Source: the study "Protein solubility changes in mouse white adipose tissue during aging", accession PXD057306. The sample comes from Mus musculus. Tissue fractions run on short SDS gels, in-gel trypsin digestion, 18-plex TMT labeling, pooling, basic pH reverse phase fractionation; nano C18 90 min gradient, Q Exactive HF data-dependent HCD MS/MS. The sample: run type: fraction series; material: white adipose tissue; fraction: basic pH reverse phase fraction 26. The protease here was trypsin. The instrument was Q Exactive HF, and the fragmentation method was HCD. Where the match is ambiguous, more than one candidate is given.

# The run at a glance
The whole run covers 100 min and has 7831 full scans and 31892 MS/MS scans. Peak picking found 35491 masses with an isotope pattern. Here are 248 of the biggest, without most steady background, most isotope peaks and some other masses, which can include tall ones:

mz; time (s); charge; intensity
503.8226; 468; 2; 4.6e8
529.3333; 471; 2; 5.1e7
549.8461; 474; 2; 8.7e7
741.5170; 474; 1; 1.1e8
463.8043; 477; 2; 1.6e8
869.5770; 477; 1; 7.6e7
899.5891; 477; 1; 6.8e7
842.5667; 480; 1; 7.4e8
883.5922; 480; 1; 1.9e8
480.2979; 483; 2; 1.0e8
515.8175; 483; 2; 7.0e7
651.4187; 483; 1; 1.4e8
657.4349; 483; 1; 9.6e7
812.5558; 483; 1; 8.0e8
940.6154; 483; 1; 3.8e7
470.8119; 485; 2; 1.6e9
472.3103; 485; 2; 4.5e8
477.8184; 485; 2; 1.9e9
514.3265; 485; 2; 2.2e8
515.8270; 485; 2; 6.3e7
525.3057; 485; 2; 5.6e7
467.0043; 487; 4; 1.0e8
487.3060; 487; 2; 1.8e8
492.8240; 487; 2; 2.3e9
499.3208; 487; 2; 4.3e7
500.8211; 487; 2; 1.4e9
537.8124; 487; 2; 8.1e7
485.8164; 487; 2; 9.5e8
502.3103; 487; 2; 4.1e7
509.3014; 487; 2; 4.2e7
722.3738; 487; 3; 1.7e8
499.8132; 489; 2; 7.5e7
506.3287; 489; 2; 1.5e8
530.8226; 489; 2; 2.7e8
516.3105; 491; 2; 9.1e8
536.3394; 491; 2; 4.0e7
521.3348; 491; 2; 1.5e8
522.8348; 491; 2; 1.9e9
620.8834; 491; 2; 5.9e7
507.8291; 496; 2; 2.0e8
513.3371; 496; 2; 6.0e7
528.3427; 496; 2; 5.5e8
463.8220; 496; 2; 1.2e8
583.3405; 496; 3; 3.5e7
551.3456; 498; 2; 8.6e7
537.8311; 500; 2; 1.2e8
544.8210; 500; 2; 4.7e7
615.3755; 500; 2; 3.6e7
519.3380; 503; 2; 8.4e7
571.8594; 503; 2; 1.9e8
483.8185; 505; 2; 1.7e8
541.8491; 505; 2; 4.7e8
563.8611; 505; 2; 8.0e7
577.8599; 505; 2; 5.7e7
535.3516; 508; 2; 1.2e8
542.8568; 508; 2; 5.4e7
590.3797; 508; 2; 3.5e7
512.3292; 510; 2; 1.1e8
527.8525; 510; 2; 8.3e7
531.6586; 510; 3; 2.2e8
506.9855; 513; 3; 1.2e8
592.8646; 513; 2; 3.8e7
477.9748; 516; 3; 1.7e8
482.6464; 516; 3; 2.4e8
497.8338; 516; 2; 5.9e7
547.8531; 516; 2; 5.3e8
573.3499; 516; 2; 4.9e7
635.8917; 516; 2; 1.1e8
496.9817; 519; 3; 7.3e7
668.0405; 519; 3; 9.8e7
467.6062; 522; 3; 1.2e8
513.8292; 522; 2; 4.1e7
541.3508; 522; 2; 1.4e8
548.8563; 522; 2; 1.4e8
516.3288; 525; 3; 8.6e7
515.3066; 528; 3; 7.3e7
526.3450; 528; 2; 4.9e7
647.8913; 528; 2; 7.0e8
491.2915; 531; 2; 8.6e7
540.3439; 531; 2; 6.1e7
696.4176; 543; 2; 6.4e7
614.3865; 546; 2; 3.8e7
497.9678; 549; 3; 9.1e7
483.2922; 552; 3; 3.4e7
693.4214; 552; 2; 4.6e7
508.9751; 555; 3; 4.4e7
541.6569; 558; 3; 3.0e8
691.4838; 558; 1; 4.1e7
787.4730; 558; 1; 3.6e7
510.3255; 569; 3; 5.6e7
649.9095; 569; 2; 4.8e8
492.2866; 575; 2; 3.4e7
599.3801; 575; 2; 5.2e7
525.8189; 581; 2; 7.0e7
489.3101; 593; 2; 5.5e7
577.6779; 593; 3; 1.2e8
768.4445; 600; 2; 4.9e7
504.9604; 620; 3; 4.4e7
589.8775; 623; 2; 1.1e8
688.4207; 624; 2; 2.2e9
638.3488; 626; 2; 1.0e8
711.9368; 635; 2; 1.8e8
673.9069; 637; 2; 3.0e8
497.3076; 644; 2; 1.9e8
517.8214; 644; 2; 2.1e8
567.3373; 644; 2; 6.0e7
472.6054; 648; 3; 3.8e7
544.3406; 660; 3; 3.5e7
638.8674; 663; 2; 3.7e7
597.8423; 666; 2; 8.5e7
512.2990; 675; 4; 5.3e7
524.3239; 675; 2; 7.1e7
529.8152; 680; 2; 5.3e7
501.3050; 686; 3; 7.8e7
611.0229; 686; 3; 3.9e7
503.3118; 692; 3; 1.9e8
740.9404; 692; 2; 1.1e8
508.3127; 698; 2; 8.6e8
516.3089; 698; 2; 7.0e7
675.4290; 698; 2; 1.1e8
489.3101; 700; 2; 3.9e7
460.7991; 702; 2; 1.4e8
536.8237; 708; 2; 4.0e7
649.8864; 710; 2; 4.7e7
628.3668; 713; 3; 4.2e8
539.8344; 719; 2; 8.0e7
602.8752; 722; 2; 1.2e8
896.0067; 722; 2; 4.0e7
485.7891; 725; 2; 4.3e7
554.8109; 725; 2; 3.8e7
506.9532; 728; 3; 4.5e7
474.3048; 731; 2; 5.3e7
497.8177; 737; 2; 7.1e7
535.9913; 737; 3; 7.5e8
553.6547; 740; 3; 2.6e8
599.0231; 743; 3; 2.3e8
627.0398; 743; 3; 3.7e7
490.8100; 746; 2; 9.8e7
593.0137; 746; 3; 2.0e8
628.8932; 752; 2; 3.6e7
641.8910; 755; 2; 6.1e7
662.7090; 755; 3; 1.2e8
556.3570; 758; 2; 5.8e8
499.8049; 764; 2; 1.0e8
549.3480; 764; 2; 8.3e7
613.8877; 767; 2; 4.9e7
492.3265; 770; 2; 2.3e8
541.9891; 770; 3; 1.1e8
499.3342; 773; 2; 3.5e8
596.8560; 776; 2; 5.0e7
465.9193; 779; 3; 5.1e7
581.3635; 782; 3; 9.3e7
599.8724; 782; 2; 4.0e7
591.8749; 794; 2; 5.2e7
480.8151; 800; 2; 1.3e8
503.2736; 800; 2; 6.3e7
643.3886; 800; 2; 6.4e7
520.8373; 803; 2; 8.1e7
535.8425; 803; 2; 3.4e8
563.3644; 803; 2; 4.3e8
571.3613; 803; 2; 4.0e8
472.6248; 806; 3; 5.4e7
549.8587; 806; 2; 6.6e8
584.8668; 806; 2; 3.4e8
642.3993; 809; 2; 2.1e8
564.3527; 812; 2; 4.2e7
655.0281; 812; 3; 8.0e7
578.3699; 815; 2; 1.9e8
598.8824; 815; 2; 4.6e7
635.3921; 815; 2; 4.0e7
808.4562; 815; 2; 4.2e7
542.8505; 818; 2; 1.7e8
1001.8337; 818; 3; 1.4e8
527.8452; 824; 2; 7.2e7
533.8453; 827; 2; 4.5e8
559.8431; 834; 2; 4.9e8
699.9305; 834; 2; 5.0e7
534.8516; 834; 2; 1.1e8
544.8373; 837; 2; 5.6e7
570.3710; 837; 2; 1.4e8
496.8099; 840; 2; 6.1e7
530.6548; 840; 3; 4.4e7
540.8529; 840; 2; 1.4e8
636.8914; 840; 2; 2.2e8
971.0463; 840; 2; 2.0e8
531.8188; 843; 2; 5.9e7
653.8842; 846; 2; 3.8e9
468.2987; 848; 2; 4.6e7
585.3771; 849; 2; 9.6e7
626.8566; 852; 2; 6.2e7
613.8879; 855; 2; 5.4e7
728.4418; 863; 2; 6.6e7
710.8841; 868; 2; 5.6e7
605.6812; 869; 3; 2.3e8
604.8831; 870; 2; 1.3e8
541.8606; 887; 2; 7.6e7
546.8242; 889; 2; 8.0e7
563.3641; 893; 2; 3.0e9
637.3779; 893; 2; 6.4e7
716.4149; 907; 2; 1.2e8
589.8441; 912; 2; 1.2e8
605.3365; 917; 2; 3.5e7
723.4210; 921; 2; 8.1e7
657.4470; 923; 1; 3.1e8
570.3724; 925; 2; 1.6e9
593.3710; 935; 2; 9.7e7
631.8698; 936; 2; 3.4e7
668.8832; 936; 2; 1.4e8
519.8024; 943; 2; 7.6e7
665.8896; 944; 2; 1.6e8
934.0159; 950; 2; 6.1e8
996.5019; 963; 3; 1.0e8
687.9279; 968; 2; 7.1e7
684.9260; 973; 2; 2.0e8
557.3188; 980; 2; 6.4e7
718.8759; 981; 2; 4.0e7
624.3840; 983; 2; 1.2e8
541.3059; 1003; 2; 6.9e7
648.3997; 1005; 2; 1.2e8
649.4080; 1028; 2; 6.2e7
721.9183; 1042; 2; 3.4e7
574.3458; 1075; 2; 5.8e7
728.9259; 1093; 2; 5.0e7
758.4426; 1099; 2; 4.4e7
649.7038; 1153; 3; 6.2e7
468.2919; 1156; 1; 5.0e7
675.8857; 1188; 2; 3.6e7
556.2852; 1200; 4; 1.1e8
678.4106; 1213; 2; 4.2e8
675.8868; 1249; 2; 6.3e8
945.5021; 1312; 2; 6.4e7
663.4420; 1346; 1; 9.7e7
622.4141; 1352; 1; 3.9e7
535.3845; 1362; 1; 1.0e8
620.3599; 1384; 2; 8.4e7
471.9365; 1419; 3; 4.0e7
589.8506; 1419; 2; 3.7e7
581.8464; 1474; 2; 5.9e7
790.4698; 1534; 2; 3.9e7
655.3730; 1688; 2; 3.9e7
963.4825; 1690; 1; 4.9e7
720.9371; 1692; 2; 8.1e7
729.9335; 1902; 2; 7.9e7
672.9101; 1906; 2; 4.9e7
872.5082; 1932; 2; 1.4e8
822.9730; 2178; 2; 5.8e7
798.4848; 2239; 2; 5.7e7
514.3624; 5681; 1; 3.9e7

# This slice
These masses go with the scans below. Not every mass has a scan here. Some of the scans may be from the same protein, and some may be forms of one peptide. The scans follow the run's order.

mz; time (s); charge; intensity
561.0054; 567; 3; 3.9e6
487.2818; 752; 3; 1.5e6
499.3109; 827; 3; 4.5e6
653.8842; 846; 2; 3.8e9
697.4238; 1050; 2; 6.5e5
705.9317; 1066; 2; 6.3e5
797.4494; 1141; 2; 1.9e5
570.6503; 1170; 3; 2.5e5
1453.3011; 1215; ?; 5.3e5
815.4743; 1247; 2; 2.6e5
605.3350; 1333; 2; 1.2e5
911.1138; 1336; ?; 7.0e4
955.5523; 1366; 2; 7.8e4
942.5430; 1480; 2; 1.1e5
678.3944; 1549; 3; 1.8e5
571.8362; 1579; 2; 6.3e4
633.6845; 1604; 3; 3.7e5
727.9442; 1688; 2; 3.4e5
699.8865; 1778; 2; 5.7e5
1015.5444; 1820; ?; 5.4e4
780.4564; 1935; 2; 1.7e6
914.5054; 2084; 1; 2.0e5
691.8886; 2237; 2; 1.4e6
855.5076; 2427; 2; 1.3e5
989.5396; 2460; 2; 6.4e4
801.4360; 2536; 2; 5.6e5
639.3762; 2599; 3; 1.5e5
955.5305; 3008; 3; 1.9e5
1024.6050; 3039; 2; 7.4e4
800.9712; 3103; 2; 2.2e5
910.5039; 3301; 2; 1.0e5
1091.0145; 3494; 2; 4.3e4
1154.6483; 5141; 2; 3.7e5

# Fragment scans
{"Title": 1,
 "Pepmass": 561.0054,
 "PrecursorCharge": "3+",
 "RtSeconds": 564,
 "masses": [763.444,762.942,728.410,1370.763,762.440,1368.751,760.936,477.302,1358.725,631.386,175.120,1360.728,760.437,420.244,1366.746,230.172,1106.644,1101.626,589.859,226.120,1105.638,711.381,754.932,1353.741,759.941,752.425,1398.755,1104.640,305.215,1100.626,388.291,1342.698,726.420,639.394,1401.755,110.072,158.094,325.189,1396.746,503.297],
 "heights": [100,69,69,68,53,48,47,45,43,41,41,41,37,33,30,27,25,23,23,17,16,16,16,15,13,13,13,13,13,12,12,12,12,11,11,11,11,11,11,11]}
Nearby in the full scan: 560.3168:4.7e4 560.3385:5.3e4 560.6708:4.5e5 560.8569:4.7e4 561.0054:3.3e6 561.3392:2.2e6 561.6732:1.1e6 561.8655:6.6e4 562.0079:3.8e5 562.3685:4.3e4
ID: [+304.2071]-DTK[+304.2071]PQVQTR (prob. 0.99)
Source protein: Periplakin (Ppl, Q9R269)
Peak assignments: y1-NH3 158.094 | y1 175.120 | cleaved tag 305.215 | int(PQV) 325.189 | b1 420.244 | b3++ 477.302 | y4 503.297 | b5++ 589.859 | y8++ 631.386 | b6++ 639.394 | y6-NH3 711.381 | y6 728.410

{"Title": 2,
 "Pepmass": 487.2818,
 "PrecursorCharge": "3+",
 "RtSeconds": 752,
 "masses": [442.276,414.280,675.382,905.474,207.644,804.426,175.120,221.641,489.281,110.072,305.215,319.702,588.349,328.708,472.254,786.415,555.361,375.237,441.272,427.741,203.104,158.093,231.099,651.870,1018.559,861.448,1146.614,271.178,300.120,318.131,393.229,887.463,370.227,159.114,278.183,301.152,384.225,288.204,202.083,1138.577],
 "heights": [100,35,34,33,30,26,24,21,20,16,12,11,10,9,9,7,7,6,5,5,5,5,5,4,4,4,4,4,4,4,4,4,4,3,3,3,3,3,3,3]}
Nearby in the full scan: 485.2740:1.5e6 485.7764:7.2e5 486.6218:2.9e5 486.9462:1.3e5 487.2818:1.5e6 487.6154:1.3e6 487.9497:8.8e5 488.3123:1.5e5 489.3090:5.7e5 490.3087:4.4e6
ID: [+304.2071]-HITESVNSIR (prob. 0.99)
Source protein: 1-phosphatidylinositol 4,5-bisphosphate phosphodiesterase beta-3 (Plcb3, P51432)
Peak assignments: imm. H 110.072 | y1-NH3 158.093 | y1 175.120 | int(NS) 202.083 | int(TE-CO) 203.104 | b1++ 221.641 | int(TE) 231.099 | y2-NH3 271.178 | b2++ 278.183 | y2 288.204 | int(TES-H2O) 300.120 | int(SVN) 301.152 | cleaved tag 305.215 | int(TES) 318.131 | b3-H2O++ 319.702 | b3++ 328.708 | y3 375.237 | b4-H2O++ 384.225 | b4++ 393.229 | a1 414.280 | b5-H2O++ 427.741 | b1 442.276 | y4-NH3 472.254 | y4 489.281 | b2 555.361 | y5 588.349 | y6 675.382 | y7-H2O 786.415 | y7 804.426 | y8-H2O 887.463 | y8 905.474 | y9 1018.559

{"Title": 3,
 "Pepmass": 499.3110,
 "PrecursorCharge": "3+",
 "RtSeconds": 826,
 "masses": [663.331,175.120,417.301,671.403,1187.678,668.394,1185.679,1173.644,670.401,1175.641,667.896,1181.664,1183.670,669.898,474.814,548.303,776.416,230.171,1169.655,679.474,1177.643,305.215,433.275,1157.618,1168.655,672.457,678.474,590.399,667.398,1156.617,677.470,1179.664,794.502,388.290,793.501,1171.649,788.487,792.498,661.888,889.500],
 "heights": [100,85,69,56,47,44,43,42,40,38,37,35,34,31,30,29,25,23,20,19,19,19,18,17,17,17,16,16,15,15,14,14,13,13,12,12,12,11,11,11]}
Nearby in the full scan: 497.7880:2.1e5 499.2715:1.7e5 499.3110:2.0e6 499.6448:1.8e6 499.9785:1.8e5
ID: [+304.2071]-QDDILK[+304.2071]R (prob. 0.98)
Source protein: Aminoacyl tRNA synthase complex-interacting multifunctional protein 2 (Aimp2, Q8R010)
Peak assignments: y1 175.120 | cleaved tag 305.215 | y4++ 417.301 | b1 433.275 | y5++ 474.814 | b2 548.303 | y2-NH3 590.399 | b3 663.331 | b4 776.416 | b5 889.500

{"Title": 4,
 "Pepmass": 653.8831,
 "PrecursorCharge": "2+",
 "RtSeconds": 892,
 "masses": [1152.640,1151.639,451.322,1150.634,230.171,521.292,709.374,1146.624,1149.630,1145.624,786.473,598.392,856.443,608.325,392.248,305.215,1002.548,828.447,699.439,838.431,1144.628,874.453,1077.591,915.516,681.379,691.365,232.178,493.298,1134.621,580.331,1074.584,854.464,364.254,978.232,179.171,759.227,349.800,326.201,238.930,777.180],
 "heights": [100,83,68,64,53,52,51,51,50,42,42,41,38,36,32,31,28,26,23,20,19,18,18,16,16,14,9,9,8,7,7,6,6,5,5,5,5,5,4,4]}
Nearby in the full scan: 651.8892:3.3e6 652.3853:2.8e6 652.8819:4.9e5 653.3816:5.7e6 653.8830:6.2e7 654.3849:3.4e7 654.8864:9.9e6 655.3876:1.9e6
ID: no reliable match

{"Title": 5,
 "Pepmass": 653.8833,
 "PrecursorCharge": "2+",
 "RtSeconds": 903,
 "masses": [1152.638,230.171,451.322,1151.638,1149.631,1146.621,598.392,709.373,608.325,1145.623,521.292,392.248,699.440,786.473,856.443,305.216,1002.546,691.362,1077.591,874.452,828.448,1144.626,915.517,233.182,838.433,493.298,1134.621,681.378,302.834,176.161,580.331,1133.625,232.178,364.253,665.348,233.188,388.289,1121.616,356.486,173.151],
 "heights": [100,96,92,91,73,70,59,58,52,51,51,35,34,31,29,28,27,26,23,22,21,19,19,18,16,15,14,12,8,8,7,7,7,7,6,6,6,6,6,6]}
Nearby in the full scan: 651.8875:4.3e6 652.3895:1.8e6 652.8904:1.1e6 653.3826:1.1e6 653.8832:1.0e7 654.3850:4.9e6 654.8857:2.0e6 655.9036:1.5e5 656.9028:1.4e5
ID: no reliable match

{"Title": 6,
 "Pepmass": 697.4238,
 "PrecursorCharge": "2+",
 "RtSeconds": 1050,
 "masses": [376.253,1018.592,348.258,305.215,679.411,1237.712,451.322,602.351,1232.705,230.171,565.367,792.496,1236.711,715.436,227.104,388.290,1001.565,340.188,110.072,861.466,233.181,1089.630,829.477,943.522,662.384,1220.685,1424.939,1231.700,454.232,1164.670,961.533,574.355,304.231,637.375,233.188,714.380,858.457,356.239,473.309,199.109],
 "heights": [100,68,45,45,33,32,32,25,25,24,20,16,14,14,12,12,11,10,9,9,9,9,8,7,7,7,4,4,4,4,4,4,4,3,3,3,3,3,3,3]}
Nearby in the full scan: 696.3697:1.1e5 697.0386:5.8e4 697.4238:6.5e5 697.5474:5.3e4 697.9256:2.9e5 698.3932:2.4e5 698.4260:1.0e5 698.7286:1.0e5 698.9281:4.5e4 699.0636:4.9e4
ID: [+304.2071]-APELNNK[+304.2071] (prob. 0.99)
Source protein: Interferon-induced very large GTPase 1 (Gvin1, Q80SU7)
Peak assignments: int(PE-CO) 199.109 | int(PE) 227.104 | cleaved tag 305.215 | int(PEL) 340.188 | a1 348.258 | b1 376.253 | y1 451.322 | int(PELN) 454.232 | b2 473.309 | y2 565.367 | a3 574.355 | b3 602.351 | y3-NH3 662.384 | y3 679.411 | b4 715.436 | y4 792.496 | b5 829.477 | b6 943.522 | y6-NH3 1001.565 | y6 1018.592

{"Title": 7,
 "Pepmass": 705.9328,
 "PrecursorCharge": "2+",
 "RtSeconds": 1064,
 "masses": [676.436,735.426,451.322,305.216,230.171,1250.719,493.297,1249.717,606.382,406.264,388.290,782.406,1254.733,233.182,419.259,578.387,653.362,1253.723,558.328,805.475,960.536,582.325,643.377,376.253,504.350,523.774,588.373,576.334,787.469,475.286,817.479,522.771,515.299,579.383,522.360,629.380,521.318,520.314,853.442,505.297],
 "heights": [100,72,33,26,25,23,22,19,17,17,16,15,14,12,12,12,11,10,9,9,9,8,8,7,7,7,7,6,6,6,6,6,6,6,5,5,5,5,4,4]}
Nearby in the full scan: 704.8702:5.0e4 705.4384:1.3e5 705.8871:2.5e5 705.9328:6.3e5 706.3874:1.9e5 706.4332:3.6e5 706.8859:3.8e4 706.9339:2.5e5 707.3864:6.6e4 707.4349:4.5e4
ID: [+304.2071]-TSLEPQK[+304.2071] (prob. 0.99)
Source protein: 1-phosphatidylinositol 4,5-bisphosphate phosphodiesterase beta-3 (Plcb3, P51432)
Peak assignments: cleaved tag 305.216 | b1 406.264 | y1 451.322 | b2-H2O 475.286 | b2 493.297 | a3 578.387 | y2 579.383 | b3-H2O 588.373 | b3 606.382 | y3 676.436 | b4 735.426 | y4-H2O 787.469 | y4 805.475 | b6 960.536

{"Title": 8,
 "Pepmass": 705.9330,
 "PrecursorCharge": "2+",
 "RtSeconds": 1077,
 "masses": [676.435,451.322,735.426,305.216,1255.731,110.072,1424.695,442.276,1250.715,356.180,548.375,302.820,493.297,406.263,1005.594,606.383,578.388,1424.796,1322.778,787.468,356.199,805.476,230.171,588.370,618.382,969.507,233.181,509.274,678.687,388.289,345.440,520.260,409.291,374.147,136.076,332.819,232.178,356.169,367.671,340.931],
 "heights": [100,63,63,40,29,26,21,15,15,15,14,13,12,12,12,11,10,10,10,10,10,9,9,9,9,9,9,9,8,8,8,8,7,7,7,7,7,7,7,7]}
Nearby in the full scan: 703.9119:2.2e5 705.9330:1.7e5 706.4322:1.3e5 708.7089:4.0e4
The same precursor as scan 7 and at about the same time. Shared peaks include that scan's b1, b2, b3, b4, y1, y3 and y4.
ID: [+304.2071]-TSLEPQK[+304.2071] (prob. 0.98)
Source protein: 1-phosphatidylinositol 4,5-bisphosphate phosphodiesterase beta-3 (Plcb3, P51432)
Peak assignments: cleaved tag 305.216 | b1 406.263 | y1 451.322 | b2 493.297 | a3 578.388 | b3-H2O 588.370 | b3 606.383 | y3 676.435 | b4 735.426 | y4-H2O 787.468 | y4 805.476 | y6 1005.594

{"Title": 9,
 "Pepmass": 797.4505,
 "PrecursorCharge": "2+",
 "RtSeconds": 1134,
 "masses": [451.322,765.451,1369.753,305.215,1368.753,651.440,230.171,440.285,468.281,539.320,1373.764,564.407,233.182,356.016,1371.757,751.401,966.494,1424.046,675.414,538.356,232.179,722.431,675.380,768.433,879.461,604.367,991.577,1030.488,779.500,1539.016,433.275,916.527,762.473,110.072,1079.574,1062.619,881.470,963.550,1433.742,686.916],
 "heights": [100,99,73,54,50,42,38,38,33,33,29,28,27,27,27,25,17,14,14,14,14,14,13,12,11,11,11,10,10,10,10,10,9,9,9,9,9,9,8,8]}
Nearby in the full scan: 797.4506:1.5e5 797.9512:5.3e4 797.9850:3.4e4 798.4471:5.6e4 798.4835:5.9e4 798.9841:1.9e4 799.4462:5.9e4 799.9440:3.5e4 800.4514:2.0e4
ID: [+304.2071]-YAM[+15.9949]EQSIK[+304.2071] (prob. 0.95)
Source protein: Poly(U)-binding-splicing factor PUF60 (Puf60, Q3UEB3)
Peak assignments: cleaved tag 305.215 | a1 440.285 | y1 451.322 | b1 468.281 | b2 539.320 | y2 564.407 | y3 651.440 | b4-CH4SO 751.401 | y4-NH3 762.473 | prec-CH4SO++ 765.451 | y4 779.500 | b5-CH4SO 879.461 | b6-CH4SO 966.494 | y6-CH4SO 991.577 | b6 1030.488 | y7-CH4SO 1062.619 | b7-CH4SO 1079.574

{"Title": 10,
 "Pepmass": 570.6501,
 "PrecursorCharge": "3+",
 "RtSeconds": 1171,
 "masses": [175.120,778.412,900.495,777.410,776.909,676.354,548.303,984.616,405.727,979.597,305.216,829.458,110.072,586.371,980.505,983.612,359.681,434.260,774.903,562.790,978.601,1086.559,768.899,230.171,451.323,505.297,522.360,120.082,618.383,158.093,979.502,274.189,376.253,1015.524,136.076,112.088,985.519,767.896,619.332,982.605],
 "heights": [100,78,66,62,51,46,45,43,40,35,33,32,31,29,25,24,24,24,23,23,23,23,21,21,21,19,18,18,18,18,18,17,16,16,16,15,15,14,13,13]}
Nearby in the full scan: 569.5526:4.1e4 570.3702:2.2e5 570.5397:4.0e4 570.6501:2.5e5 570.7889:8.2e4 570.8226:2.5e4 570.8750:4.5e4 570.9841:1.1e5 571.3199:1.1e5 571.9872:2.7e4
ID: [+304.2071]-YRADAGGELNLAR (prob. 0.99)
Source protein: Acyl-coenzyme A thioesterase 2, mitochondrial (Acot2, Q9QYR9)
Peak assignments: imm. R-NH3 112.088 | imm. Y 136.076 | y1-NH3 158.093 | y1 175.120 | cleaved tag 305.216 | b4++ 405.727 | b8++ 562.790 | y5 586.371 | b9++ 619.332 | b10++ 676.354 | y8 829.458 | y9 900.495 | y10 1015.524 | y11 1086.559

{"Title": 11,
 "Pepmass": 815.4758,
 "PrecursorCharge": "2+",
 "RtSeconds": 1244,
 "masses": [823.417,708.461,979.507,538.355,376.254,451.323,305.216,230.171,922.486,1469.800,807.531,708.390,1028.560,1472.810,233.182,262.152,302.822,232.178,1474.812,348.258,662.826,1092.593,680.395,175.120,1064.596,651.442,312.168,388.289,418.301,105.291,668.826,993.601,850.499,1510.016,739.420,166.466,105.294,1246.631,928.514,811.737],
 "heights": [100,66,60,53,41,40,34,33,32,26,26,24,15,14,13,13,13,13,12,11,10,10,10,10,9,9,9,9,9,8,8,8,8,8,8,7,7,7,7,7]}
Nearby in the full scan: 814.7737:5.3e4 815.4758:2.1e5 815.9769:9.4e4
ID: [+304.2071]-ASSSADVGISK[+304.2071] (prob. 0.99)
Source protein: Erbin (Erbin, Q80TH2)
Peak assignments: cleaved tag 305.216 | a1 348.258 | b1 376.254 | y1 451.323 | y2 538.355 | y3 651.442 | a5 680.395 | b5 708.390 | y4 708.461 | y5 807.531 | b6 823.417 | b7 922.486 | b8 979.507 | y7 993.601 | a9 1064.596 | b9 1092.593

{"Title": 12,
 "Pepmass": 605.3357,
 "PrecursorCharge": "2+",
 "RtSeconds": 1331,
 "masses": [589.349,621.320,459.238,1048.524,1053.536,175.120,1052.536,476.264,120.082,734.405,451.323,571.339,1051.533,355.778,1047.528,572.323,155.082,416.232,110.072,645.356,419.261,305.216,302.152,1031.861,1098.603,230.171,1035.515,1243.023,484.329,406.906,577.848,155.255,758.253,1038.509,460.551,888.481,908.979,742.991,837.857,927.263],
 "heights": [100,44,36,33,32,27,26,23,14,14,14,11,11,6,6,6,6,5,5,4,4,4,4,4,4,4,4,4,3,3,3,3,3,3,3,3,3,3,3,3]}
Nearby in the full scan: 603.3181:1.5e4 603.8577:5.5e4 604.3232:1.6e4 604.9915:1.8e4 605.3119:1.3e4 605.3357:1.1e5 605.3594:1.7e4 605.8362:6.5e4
ID: [+304.2071]-NSDLPGFR (prob. 0.98)
Source protein: Signal transducer and activator of transcription (Stat2, Q3UDU1)
Peak assignments: imm. F 120.082 | int(PG) 155.082 | y1 175.120 | int(PGF) 302.152 | cleaved tag 305.216 | b1 419.261 | y4-NH3 459.238 | y4 476.264 | y5-NH3 572.323 | y5 589.349 | b3 621.320 | b4 734.405 | b6 888.481

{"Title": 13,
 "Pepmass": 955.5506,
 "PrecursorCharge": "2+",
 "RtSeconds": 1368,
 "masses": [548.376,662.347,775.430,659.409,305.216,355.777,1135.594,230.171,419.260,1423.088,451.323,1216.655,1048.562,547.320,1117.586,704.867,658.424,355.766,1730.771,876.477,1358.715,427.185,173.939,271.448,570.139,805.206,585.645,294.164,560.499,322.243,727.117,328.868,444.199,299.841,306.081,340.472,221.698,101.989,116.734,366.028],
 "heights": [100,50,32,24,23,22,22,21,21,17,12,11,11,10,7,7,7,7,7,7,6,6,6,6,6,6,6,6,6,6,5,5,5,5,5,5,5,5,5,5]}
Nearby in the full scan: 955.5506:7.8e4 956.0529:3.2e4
ID: [+304.2071]-NQDITTASVQPK[+304.2071] (prob. 0.99)
Source protein: RNA-binding protein 33 (Rbm33, Q9CXK9)
Peak assignments: cleaved tag 305.216 | b1 419.260 | y1 451.323 | b2 547.320 | y2 548.376 | y3-H2O 658.424 | y3-NH3 659.409 | b3 662.347 | b4 775.430 | b5 876.477 | b7 1048.562 | b8-H2O 1117.586 | b8 1135.594 | b9-H2O 1216.655

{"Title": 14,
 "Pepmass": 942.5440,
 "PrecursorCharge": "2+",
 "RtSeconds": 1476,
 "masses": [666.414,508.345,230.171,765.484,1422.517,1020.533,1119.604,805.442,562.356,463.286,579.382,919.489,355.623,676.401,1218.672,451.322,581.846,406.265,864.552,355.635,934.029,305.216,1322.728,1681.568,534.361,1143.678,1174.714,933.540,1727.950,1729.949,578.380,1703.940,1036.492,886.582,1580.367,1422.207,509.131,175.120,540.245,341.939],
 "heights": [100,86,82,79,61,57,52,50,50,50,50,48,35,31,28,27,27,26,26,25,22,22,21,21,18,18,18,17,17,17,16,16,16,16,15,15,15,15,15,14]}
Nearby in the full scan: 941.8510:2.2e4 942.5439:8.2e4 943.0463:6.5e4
ID: [+304.2071]-TGVNENTVVSAGK[+304.2071] (prob. 0.99)
Source protein: EH domain-binding protein 1 (Ehbp1, Q69ZW3)
Peak assignments: cleaved tag 305.216 | b1 406.265 | y1 451.322 | b2 463.286 | y2 508.345 | a3 534.361 | b3 562.356 | y3 579.382 | y4 666.414 | b4 676.401 | y5 765.484 | b5 805.442 | y6 864.552 | b6 919.489 | prec-H2O++ 933.540 | prec-NH3++ 934.029 | b7 1020.533 | b8 1119.604 | b9 1218.672 | y10 1322.728

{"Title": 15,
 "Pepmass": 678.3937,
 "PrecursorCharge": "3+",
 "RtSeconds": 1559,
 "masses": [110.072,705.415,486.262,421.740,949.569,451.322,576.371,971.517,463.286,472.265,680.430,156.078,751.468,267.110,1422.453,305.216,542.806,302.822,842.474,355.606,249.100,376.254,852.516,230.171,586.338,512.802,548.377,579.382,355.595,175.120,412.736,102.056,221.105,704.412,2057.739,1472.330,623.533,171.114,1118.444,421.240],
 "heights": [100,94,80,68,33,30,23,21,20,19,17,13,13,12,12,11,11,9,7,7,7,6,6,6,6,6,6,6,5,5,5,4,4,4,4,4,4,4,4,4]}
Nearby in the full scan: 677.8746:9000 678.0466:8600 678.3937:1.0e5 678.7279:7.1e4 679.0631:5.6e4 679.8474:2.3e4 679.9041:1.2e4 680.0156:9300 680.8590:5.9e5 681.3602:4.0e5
ID: [+304.2071]-ASIEHEIPTATQK[+304.2071] (prob. 0.99)
Source protein: Protein phosphatase 1 regulatory subunit 21 (Ppp1r21, Q3TDD9)
Peak assignments: imm. E 102.056 | imm. H 110.072 | int(EH-H2O) 249.100 | int(EH) 267.110 | cleaved tag 305.216 | b1 376.254 | b5-H2O++ 412.736 | b5++ 421.740 | y1 451.322 | b2 463.286 | b6++ 486.262 | b7++ 542.806 | a3 548.377 | b3 576.371 | y2 579.382 | y3 680.430 | b4 705.415 | y4 751.468 | b5 842.474 | y5 852.516 | y6 949.569 | b6 971.517

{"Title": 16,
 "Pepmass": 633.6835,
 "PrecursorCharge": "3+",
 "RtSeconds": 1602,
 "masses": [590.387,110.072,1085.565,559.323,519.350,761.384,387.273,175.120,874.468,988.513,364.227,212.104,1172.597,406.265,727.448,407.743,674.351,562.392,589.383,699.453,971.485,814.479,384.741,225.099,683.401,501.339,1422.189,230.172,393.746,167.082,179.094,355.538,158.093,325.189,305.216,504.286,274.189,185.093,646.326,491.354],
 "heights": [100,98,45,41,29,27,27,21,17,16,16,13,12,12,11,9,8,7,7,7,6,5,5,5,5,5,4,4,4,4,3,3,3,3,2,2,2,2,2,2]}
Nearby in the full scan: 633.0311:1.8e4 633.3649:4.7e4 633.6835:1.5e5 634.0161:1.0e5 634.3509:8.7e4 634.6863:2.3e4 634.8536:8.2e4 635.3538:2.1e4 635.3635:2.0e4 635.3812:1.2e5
ID: [+304.2071]-TLAHSPNLSDGDLVR (prob. 0.99)
Source protein: Interferon-induced very large GTPase 1 (Gvin1, Q80SU7)
Peak assignments: imm. H 110.072 | y1-NH3 158.093 | int(SP-H2O) 167.082 | y1 175.120 | int(SP) 185.093 | int(PN) 212.104 | int(HS) 225.099 | y2 274.189 | cleaved tag 305.216 | int(PNL) 325.189 | b4++ 364.227 | y3 387.273 | b1 406.265 | b5++ 407.743 | a2 491.354 | b2-H2O 501.339 | b7-H2O++ 504.286 | b2 519.350 | y5 559.323 | a3 562.392 | b3 590.387 | y12-H2O++ 646.326 | y6 674.351 | a4 699.453 | b4 727.448 | y7 761.384 | b5 814.479 | y8 874.468 | y9-NH3 971.485 | y9 988.513 | y10 1085.565 | y11 1172.597

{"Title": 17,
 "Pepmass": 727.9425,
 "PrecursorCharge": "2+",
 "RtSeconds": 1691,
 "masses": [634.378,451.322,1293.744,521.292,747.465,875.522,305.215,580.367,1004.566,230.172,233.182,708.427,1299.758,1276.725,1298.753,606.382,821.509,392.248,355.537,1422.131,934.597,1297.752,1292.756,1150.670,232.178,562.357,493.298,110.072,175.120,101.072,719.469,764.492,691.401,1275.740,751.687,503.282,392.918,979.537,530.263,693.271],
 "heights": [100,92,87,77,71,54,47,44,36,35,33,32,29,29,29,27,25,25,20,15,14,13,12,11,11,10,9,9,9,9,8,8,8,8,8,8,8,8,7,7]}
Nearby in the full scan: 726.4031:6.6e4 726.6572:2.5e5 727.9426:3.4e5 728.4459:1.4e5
ID: [+304.2071]-SELLQEK[+304.2071] (prob. 0.99)
Source protein: Cingulin-like protein 1 (Cgnl1, Q6AW69) (or a close relative)
Peak assignments: imm. Q 101.072 | cleaved tag 305.215 | b1 392.248 | y1 451.322 | a2 493.298 | b2-H2O 503.282 | b2 521.292 | y2-H2O 562.357 | y2 580.367 | a3 606.382 | b3 634.378 | y3-NH3 691.401 | y3 708.427 | a4 719.469 | b4 747.465 | y4 821.509 | b5 875.522 | y5 934.597 | b6 1004.566

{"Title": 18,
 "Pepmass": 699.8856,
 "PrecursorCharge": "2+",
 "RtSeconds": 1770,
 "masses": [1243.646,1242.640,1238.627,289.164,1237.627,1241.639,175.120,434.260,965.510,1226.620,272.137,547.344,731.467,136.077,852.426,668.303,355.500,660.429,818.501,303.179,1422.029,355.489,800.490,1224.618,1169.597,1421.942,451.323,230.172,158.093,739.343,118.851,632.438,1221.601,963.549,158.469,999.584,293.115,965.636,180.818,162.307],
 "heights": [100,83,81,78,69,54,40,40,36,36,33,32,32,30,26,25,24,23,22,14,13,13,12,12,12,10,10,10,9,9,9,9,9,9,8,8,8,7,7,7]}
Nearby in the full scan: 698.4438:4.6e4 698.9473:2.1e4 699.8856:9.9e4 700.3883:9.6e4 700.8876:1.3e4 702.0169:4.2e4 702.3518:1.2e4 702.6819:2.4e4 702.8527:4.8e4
ID: [+304.2071]-ELLASYENR (prob. 0.99)
Source protein: Periplakin (Ppl, Q9R269)
Peak assignments: imm. Y 136.077 | y1-NH3 158.093 | y1 175.120 | y2-NH3 272.137 | y2 289.164 | int(YE) 293.115 | b1 434.260 | b2 547.344 | a3 632.438 | b3 660.429 | y5 668.303 | b4 731.467 | y6 739.343 | b5-H2O 800.490 | b5 818.501 | y7 852.426 | b6-H2O 963.549 | y8 965.510

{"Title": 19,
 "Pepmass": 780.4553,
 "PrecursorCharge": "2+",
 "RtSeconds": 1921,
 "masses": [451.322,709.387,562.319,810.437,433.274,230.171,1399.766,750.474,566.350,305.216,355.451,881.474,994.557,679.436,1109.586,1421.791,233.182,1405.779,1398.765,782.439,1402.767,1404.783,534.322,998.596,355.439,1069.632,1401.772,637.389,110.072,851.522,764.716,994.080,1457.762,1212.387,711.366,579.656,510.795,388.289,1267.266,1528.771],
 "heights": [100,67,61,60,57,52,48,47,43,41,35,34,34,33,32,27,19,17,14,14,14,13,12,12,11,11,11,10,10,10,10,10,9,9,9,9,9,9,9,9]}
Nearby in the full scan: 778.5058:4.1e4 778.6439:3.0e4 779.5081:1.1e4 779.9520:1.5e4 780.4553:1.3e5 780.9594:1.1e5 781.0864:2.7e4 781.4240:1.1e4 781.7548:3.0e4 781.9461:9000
ID: [+304.2071]-QEFTAIDK[+304.2071] (prob. 0.99)
Source protein: Arf-GAP with dual PH domain-containing protein 2 (Adap2, Q8R2V5)
Peak assignments: cleaved tag 305.216 | b1 433.274 | y1 451.322 | a2 534.322 | b2 562.319 | y2 566.350 | y3 679.436 | b3 709.387 | y4 750.474 | a4 782.439 | b4 810.437 | y5 851.522 | b5 881.474 | b6 994.557 | y6 998.596 | b7 1109.586

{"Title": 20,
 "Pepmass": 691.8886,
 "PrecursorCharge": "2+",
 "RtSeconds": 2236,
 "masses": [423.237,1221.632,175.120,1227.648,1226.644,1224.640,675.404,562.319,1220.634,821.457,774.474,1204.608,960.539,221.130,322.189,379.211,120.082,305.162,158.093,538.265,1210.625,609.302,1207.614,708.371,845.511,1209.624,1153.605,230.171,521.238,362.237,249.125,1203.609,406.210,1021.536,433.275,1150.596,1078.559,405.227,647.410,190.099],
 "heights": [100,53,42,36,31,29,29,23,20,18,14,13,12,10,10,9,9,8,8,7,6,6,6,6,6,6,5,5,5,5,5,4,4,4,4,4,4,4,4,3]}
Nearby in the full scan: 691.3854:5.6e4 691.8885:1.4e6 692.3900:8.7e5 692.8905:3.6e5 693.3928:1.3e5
ID: [+304.2071]-GAEIVADTFR (prob. 0.99)
Source protein: Putative hydrolase DDAH2 (Ddah2, Q99LD8)
Peak assignments: imm. F 120.082 | y1-NH3 158.093 | y1 175.120 | int(TF-CO) 221.130 | int(TF) 249.125 | y2-NH3 305.162 | y2 322.189 | b1 362.237 | y3-H2O 405.227 | y3-NH3 406.210 | y3 423.237 | b2 433.275 | y4-NH3 521.238 | y4 538.265 | b3 562.319 | y5 609.302 | a4 647.410 | b4 675.404 | y6 708.371 | b5 774.474 | y7 821.457 | b6 845.511 | b7 960.539 | y9 1021.536

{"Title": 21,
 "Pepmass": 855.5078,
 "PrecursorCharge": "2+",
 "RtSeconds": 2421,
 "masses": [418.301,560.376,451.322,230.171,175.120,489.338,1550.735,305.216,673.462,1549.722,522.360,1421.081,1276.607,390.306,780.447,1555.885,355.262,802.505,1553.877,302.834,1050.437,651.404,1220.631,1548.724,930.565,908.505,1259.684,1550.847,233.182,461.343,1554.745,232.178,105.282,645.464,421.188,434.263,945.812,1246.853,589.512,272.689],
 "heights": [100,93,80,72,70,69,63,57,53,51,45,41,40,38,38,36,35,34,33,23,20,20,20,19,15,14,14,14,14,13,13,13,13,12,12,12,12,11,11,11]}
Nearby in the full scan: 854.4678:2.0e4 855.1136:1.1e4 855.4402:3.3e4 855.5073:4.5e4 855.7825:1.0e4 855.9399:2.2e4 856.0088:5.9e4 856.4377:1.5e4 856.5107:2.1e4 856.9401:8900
ID: [+304.2071]-LAALEQEEAK[+304.2071] (prob. 0.99)
Source protein: Periplakin (Ppl, Q9R269)
Peak assignments: cleaved tag 305.216 | a1 390.306 | b1 418.301 | y1 451.322 | a2 461.343 | b2 489.338 | y2 522.360 | b3 560.376 | a4 645.464 | y3 651.404 | b4 673.462 | y4 780.447 | b5 802.505 | y5 908.505 | b6 930.565 | b9 1259.684

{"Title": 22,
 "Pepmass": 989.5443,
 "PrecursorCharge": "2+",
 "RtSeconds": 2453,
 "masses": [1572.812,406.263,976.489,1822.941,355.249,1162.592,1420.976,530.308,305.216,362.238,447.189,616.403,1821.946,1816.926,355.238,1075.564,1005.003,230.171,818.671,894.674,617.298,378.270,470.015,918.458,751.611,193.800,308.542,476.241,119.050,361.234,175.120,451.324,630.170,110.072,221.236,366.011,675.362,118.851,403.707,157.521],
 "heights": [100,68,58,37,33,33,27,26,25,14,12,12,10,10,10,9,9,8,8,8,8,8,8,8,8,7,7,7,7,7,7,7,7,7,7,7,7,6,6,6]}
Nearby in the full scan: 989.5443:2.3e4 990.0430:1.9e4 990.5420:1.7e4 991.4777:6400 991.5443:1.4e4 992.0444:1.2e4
ID: [+304.2071]-TPLAESVPYGEAVANR (prob. 0.90)
Source protein: Protein phosphatase 1 regulatory subunit 21 (Ppp1r21, Q3TDD9)
Peak assignments: y1 175.120 | cleaved tag 305.216 | a1 378.270 | b1 406.263 | int(PYGE) 447.189 | y5 530.308 | b3 616.403 | int(PYGEAV) 617.298 | y9 976.489 | y10 1075.564 | y11 1162.592 | y15 1572.812

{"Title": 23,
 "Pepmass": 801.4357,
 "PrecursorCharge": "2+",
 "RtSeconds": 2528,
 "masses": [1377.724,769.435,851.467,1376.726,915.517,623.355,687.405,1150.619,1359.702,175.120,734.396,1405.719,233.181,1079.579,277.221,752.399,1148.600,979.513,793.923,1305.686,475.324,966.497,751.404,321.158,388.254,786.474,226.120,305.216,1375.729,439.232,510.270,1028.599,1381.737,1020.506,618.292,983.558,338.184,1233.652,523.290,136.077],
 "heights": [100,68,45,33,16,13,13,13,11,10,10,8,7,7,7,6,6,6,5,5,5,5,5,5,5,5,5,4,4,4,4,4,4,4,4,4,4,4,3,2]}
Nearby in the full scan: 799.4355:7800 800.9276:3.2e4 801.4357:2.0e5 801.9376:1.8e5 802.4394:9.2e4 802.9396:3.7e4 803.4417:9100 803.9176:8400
ID: [+304.2071]-M[+15.9949]ALDVEIATYR (prob. 0.99)
Source protein: Desmin (Des, P31001)
Peak assignments: imm. Y 136.077 | y1 175.120 | cleaved tag 305.216 | y2-NH3 321.158 | y2 338.184 | y3 439.232 | y4 510.270 | b2 523.290 | y5 623.355 | b4-CH4SO 687.405 | b4 751.404 | y6 752.399 | prec-CH4SO++ 769.435 | b5-CH4SO 786.474 | y7 851.467 | b6-CH4SO 915.517 | y8 966.497 | b6 979.513 | b7-CH4SO 1028.599 | y9 1079.579 | y10 1150.619

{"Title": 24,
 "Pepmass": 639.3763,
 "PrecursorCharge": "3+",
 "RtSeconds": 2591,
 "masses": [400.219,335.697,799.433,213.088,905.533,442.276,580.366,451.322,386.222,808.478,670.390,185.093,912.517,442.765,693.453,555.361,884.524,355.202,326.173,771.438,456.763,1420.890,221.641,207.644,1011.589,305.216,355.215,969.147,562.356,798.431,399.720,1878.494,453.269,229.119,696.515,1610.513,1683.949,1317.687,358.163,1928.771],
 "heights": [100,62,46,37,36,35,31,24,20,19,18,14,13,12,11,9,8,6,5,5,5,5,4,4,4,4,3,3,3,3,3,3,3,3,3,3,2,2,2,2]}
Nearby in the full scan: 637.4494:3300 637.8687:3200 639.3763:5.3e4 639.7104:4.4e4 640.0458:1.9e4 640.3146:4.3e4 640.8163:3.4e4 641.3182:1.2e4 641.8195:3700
ID: [+304.2071]-HIDEIVPDIEK[+304.2071] (prob. 0.99)
Source protein: Interferon-induced very large GTPase 1 (Gvin1, Q80SU7)
Peak assignments: int(PD-CO) 185.093 | int(PD) 213.088 | b1++ 221.641 | int(ID) 229.119 | cleaved tag 305.216 | int(PDI) 326.173 | b3++ 335.697 | int(IDE) 358.163 | b4++ 400.219 | b1 442.276 | y1 451.322 | y5++ 453.269 | b5++ 456.763 | b2 555.361 | y2-H2O 562.356 | y2 580.366 | b3 670.390 | y3 693.453 | a4 771.438 | b4 799.433 | y4 808.478 | a5 884.524 | y5 905.533 | b5 912.517 | b6 1011.589

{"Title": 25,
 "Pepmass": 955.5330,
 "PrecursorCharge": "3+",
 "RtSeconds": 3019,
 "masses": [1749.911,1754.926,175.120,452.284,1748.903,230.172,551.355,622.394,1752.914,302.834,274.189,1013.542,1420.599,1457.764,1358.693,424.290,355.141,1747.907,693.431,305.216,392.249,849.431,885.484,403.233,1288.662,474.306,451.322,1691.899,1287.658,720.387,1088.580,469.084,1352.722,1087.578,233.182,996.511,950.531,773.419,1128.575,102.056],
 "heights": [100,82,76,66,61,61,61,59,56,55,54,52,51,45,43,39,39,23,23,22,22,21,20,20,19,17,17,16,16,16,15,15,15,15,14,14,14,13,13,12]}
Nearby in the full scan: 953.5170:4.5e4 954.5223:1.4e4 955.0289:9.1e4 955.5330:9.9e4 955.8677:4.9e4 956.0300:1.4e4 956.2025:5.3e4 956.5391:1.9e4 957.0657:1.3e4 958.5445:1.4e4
ID: [+304.2071]-SAQEEIQTLK[+304.2071]DQGPQESLVR (prob. 0.90)
Source protein: Periplakin (Ppl, Q9R269)
Peak assignments: imm. E 102.056 | y1 175.120 | y2 274.189 | cleaved tag 305.216 | b1 392.249 | y4 474.306 | b4 720.387 | b5 849.431 | y8 885.484 | y9-NH3 996.511 | y9 1013.542 | y10 1128.575

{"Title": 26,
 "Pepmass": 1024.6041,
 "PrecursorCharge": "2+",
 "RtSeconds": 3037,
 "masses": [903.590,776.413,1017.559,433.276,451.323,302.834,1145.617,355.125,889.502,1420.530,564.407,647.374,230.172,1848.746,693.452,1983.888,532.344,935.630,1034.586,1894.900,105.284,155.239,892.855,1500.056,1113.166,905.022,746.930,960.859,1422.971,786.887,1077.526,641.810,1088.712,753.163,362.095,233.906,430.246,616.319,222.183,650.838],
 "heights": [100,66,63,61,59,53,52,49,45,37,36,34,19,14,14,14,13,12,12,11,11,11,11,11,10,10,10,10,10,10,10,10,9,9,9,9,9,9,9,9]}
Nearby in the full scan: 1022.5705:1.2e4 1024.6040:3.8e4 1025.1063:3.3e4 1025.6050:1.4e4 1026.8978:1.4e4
ID: [+304.2071]-QVDELQQPLELK[+304.2071] (prob. 0.99)
Source protein: Signal transducer and activator of transcription (Stat2, Q3UDU1)
Peak assignments: b1 433.276 | y1 451.323 | b2 532.344 | y2 564.407 | b3 647.374 | y3 693.452 | b4 776.413 | b5 889.502 | y5 903.590 | b6 1017.559 | b7 1145.617

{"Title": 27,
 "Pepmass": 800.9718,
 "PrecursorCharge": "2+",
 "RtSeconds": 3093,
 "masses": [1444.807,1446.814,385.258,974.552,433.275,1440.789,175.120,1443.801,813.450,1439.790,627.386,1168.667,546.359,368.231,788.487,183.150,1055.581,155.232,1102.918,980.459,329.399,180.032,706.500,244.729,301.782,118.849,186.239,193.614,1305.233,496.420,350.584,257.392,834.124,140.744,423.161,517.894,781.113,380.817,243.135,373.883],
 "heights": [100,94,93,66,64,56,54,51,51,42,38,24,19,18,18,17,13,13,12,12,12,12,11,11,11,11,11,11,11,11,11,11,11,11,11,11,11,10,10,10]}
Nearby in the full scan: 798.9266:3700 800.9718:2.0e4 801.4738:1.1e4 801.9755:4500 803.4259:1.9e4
ID: [+304.2071]-QLLEGELEPLR (prob. 0.99)
Source protein: Periplakin (Ppl, Q9R269)
Peak assignments: y1 175.120 | int(LE) 243.135 | y3-NH3 368.231 | y3 385.258 | b1 433.275 | b2 546.359 | y5 627.386 | b4 788.487 | y7 813.450 | b6 974.552 | y9 1055.581 | y10 1168.667

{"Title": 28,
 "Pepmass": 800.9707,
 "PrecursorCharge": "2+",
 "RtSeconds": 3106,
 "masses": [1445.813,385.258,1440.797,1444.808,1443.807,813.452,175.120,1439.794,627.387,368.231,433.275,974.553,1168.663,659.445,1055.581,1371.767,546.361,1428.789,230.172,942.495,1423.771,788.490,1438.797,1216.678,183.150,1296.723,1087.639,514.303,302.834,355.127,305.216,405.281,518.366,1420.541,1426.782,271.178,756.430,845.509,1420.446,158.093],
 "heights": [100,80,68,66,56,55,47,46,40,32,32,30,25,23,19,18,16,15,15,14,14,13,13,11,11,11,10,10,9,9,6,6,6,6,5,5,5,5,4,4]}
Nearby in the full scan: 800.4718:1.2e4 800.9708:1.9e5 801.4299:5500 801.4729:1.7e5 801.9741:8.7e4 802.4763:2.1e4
Same precursor as scan 27 and at about the same time. Shared peaks include that scan's b4, b6, y1, y3, y5, y7, y9 and y10.
ID: [+304.2071]-QLLEGELEPLR (prob. 0.99)
Source protein: Periplakin (Ppl, Q9R269)
Peak assignments: y1-NH3 158.093 | y1 175.120 | y2-NH3 271.178 | cleaved tag 305.216 | y3-NH3 368.231 | y3 385.258 | a1 405.281 | b1 433.275 | y4 514.303 | a2 518.366 | b2 546.361 | y5 627.387 | b3 659.445 | y6 756.430 | b4 788.490 | y7 813.452 | b5 845.509 | y8 942.495 | b6 974.553 | y9 1055.581 | b7 1087.639 | y10 1168.663 | b8 1216.678

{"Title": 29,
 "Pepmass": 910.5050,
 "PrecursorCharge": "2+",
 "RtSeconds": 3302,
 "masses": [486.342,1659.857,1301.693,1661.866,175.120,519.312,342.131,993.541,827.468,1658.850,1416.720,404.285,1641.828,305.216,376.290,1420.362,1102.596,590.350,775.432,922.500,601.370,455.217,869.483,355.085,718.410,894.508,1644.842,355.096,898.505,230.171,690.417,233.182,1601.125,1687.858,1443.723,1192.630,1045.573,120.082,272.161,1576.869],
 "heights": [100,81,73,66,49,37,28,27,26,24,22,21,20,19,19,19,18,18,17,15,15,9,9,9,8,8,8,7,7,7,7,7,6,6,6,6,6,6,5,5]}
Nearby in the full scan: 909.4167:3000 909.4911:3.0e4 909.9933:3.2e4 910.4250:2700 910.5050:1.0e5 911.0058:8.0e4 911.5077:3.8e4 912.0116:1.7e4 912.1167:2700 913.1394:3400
ID: [+304.2071]-VDAQGFAPEDLVVR (prob. 0.99)
Source protein: Heat shock protein beta-9 (Hspb9, Q9DAM3)
Peak assignments: imm. F 120.082 | y1 175.120 | cleaved tag 305.216 | int(PED) 342.131 | a1 376.290 | b1 404.285 | int(PEDL) 455.217 | y4 486.342 | b2 519.312 | b3 590.350 | y5 601.370 | a4 690.417 | b4 718.410 | b5 775.432 | y7 827.468 | a6 894.508 | y8 898.505 | b6 922.500 | b7 993.541 | y9 1045.573 | y10 1102.596 | y12 1301.693 | y13 1416.720

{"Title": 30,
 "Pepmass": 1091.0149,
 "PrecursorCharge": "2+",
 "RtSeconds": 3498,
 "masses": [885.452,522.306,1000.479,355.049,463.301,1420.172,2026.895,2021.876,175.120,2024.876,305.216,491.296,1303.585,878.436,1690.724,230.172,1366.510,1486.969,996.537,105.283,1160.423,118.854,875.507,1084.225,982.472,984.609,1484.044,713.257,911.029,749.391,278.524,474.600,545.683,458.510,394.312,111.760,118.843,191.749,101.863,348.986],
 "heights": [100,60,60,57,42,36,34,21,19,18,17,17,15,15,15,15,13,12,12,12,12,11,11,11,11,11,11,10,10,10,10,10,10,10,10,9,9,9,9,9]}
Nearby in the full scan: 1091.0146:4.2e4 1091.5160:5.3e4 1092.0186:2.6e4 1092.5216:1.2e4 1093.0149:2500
ID: [+304.2071]-WSGNESTDDFSELSFR (prob. 0.90)
Source protein: Leucine-rich repeat and calponin homology domain-containing protein 4 (Lrch4, Q921G6)
Peak assignments: y1 175.120 | cleaved tag 305.216 | a1 463.301 | b1 491.296 | y4 522.306 | b4 749.391 | b5 878.436 | y7 885.452 | y8-H2O 982.472 | y8 1000.479 | y11 1303.585 | y15 1690.724

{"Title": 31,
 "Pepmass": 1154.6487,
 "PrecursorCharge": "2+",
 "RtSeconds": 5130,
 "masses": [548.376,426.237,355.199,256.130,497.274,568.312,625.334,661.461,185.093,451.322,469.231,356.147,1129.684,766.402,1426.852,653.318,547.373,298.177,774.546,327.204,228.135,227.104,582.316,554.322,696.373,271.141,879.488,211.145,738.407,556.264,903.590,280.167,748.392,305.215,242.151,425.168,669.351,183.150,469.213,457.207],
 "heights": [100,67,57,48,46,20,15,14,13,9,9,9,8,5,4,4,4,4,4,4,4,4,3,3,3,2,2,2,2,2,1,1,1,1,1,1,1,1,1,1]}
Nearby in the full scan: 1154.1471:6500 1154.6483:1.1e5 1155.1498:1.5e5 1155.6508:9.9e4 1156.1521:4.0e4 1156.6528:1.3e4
ID: [+42.0106]-AAAVAAAGAGEPLSPEELLPK[+304.2071] (prob. 0.99)
Source protein: Mitochondrial import receptor subunit TOM22 homolog (Tomm22, Q9CPQ3)
Peak assignments: int(PL-CO) 183.150 | b2 185.093 | int(PL) 211.145 | int(EP) 227.104 | a3 228.135 | int(AAV) 242.151 | b3 256.130 | int(AAAG) 271.141 | int(PLS-H2O) 280.167 | int(PLS) 298.177 | cleaved tag 305.215 | a4 327.204 | b4 355.199 | int(PEE) 356.147 | b5 426.237 | y1 451.322 | int(PEEL) 469.231 | b6 497.274 | y2 548.376 | b7 568.312 | int(PEELL) 582.316 | b8 625.334 | int(PLSPEE) 653.318 | y3 661.461 | b9 696.373 | y4 774.546 | y5 903.590 | y7 1129.684 | y10 1426.852

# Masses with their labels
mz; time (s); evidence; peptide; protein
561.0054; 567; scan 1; [+304.2071]-DTK[+304.2071]PQVQTR; Ppl
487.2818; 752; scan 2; [+304.2071]-HITESVNSIR; Plcb3
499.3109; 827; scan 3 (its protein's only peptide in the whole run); [+304.2071]-QDDILK[+304.2071]R; Aimp2 (rests on one peptide)
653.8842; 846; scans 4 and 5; unknown; -
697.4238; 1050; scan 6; [+304.2071]-APELNNK[+304.2071]; Gvin1
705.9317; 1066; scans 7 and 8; [+304.2071]-TSLEPQK[+304.2071]; Plcb3
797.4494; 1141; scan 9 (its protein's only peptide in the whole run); [+304.2071]-YAM[+15.9949]EQSIK[+304.2071]; Puf60 (rests on one peptide)
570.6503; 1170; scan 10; [+304.2071]-YRADAGGELNLAR; Acot2
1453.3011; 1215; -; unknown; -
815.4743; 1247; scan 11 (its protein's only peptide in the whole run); [+304.2071]-ASSSADVGISK[+304.2071]; Erbin (rests on one peptide)
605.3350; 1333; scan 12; [+304.2071]-NSDLPGFR; Stat2
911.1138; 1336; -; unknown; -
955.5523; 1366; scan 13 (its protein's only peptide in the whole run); [+304.2071]-NQDITTASVQPK[+304.2071]; Rbm33 (rests on one peptide)
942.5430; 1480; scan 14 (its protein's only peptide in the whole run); [+304.2071]-TGVNENTVVSAGK[+304.2071]; Ehbp1 (rests on one peptide)
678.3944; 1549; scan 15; [+304.2071]-ASIEHEIPTATQK[+304.2071]; Ppp1r21
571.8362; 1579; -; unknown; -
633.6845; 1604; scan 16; [+304.2071]-TLAHSPNLSDGDLVR; Gvin1
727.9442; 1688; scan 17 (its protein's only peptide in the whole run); [+304.2071]-SELLQEK[+304.2071]; Cgnl1 (or a close relative) (rests on one peptide)
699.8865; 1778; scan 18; [+304.2071]-ELLASYENR; Ppl
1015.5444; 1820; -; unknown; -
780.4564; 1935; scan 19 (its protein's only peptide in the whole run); [+304.2071]-QEFTAIDK[+304.2071]; Adap2 (rests on one peptide)
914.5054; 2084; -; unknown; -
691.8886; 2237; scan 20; [+304.2071]-GAEIVADTFR; Ddah2
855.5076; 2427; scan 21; [+304.2071]-LAALEQEEAK[+304.2071]; Ppl
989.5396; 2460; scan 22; [+304.2071]-TPLAESVPYGEAVANR; Ppp1r21
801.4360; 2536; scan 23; [+304.2071]-M[+15.9949]ALDVEIATYR; Des
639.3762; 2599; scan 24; [+304.2071]-HIDEIVPDIEK[+304.2071]; Gvin1
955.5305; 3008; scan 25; [+304.2071]-SAQEEIQTLK[+304.2071]DQGPQESLVR; Ppl
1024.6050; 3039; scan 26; [+304.2071]-QVDELQQPLELK[+304.2071]; Stat2
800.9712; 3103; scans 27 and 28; [+304.2071]-QLLEGELEPLR; Ppl
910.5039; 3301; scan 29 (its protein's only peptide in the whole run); [+304.2071]-VDAQGFAPEDLVVR; Hspb9 (rests on one peptide)
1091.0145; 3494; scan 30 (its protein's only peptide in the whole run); [+304.2071]-WSGNESTDDFSELSFR; Lrch4 (rests on one peptide)
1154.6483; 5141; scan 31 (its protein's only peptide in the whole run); [+42.0106]-AAAVAAAGAGEPLSPEELLPK[+304.2071]; Tomm22 (rests on one peptide)

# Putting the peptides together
- Scans 1, 18, 21, 25, 27 and 28: 5 peptides of Periplakin (Ppl, Q9R269). These scans cover residues 624-632, 913-932, 1279-1287, 1426-1435 and 1473-1483 of its 1755 residues.
- Scans 2, 7 and 8: 2 peptides of 1-phosphatidylinositol 4,5-bisphosphate phosphodiesterase beta-3 (Plcb3, P51432). These scans cover residues 530-536 and 1128-1137 of its 1234 residues.
- Scans 6, 16 and 24: 3 peptides of Interferon-induced very large GTPase 1 (Gvin1, Q80SU7). These scans cover residues 169-183, 1554-1560 and 2272-2282 of its 2427 residues.
- Scans 12 and 26: 2 peptides of Signal transducer and activator of transcription (Stat2, Q3UDU1). These scans cover residues 366-373 and 700-711 of its 931 residues.
- Scans 15 and 22: 2 peptides of Protein phosphatase 1 regulatory subunit 21 (Ppp1r21, Q3TDD9). These scans cover residues 449-461 and 533-548 of its 780 residues.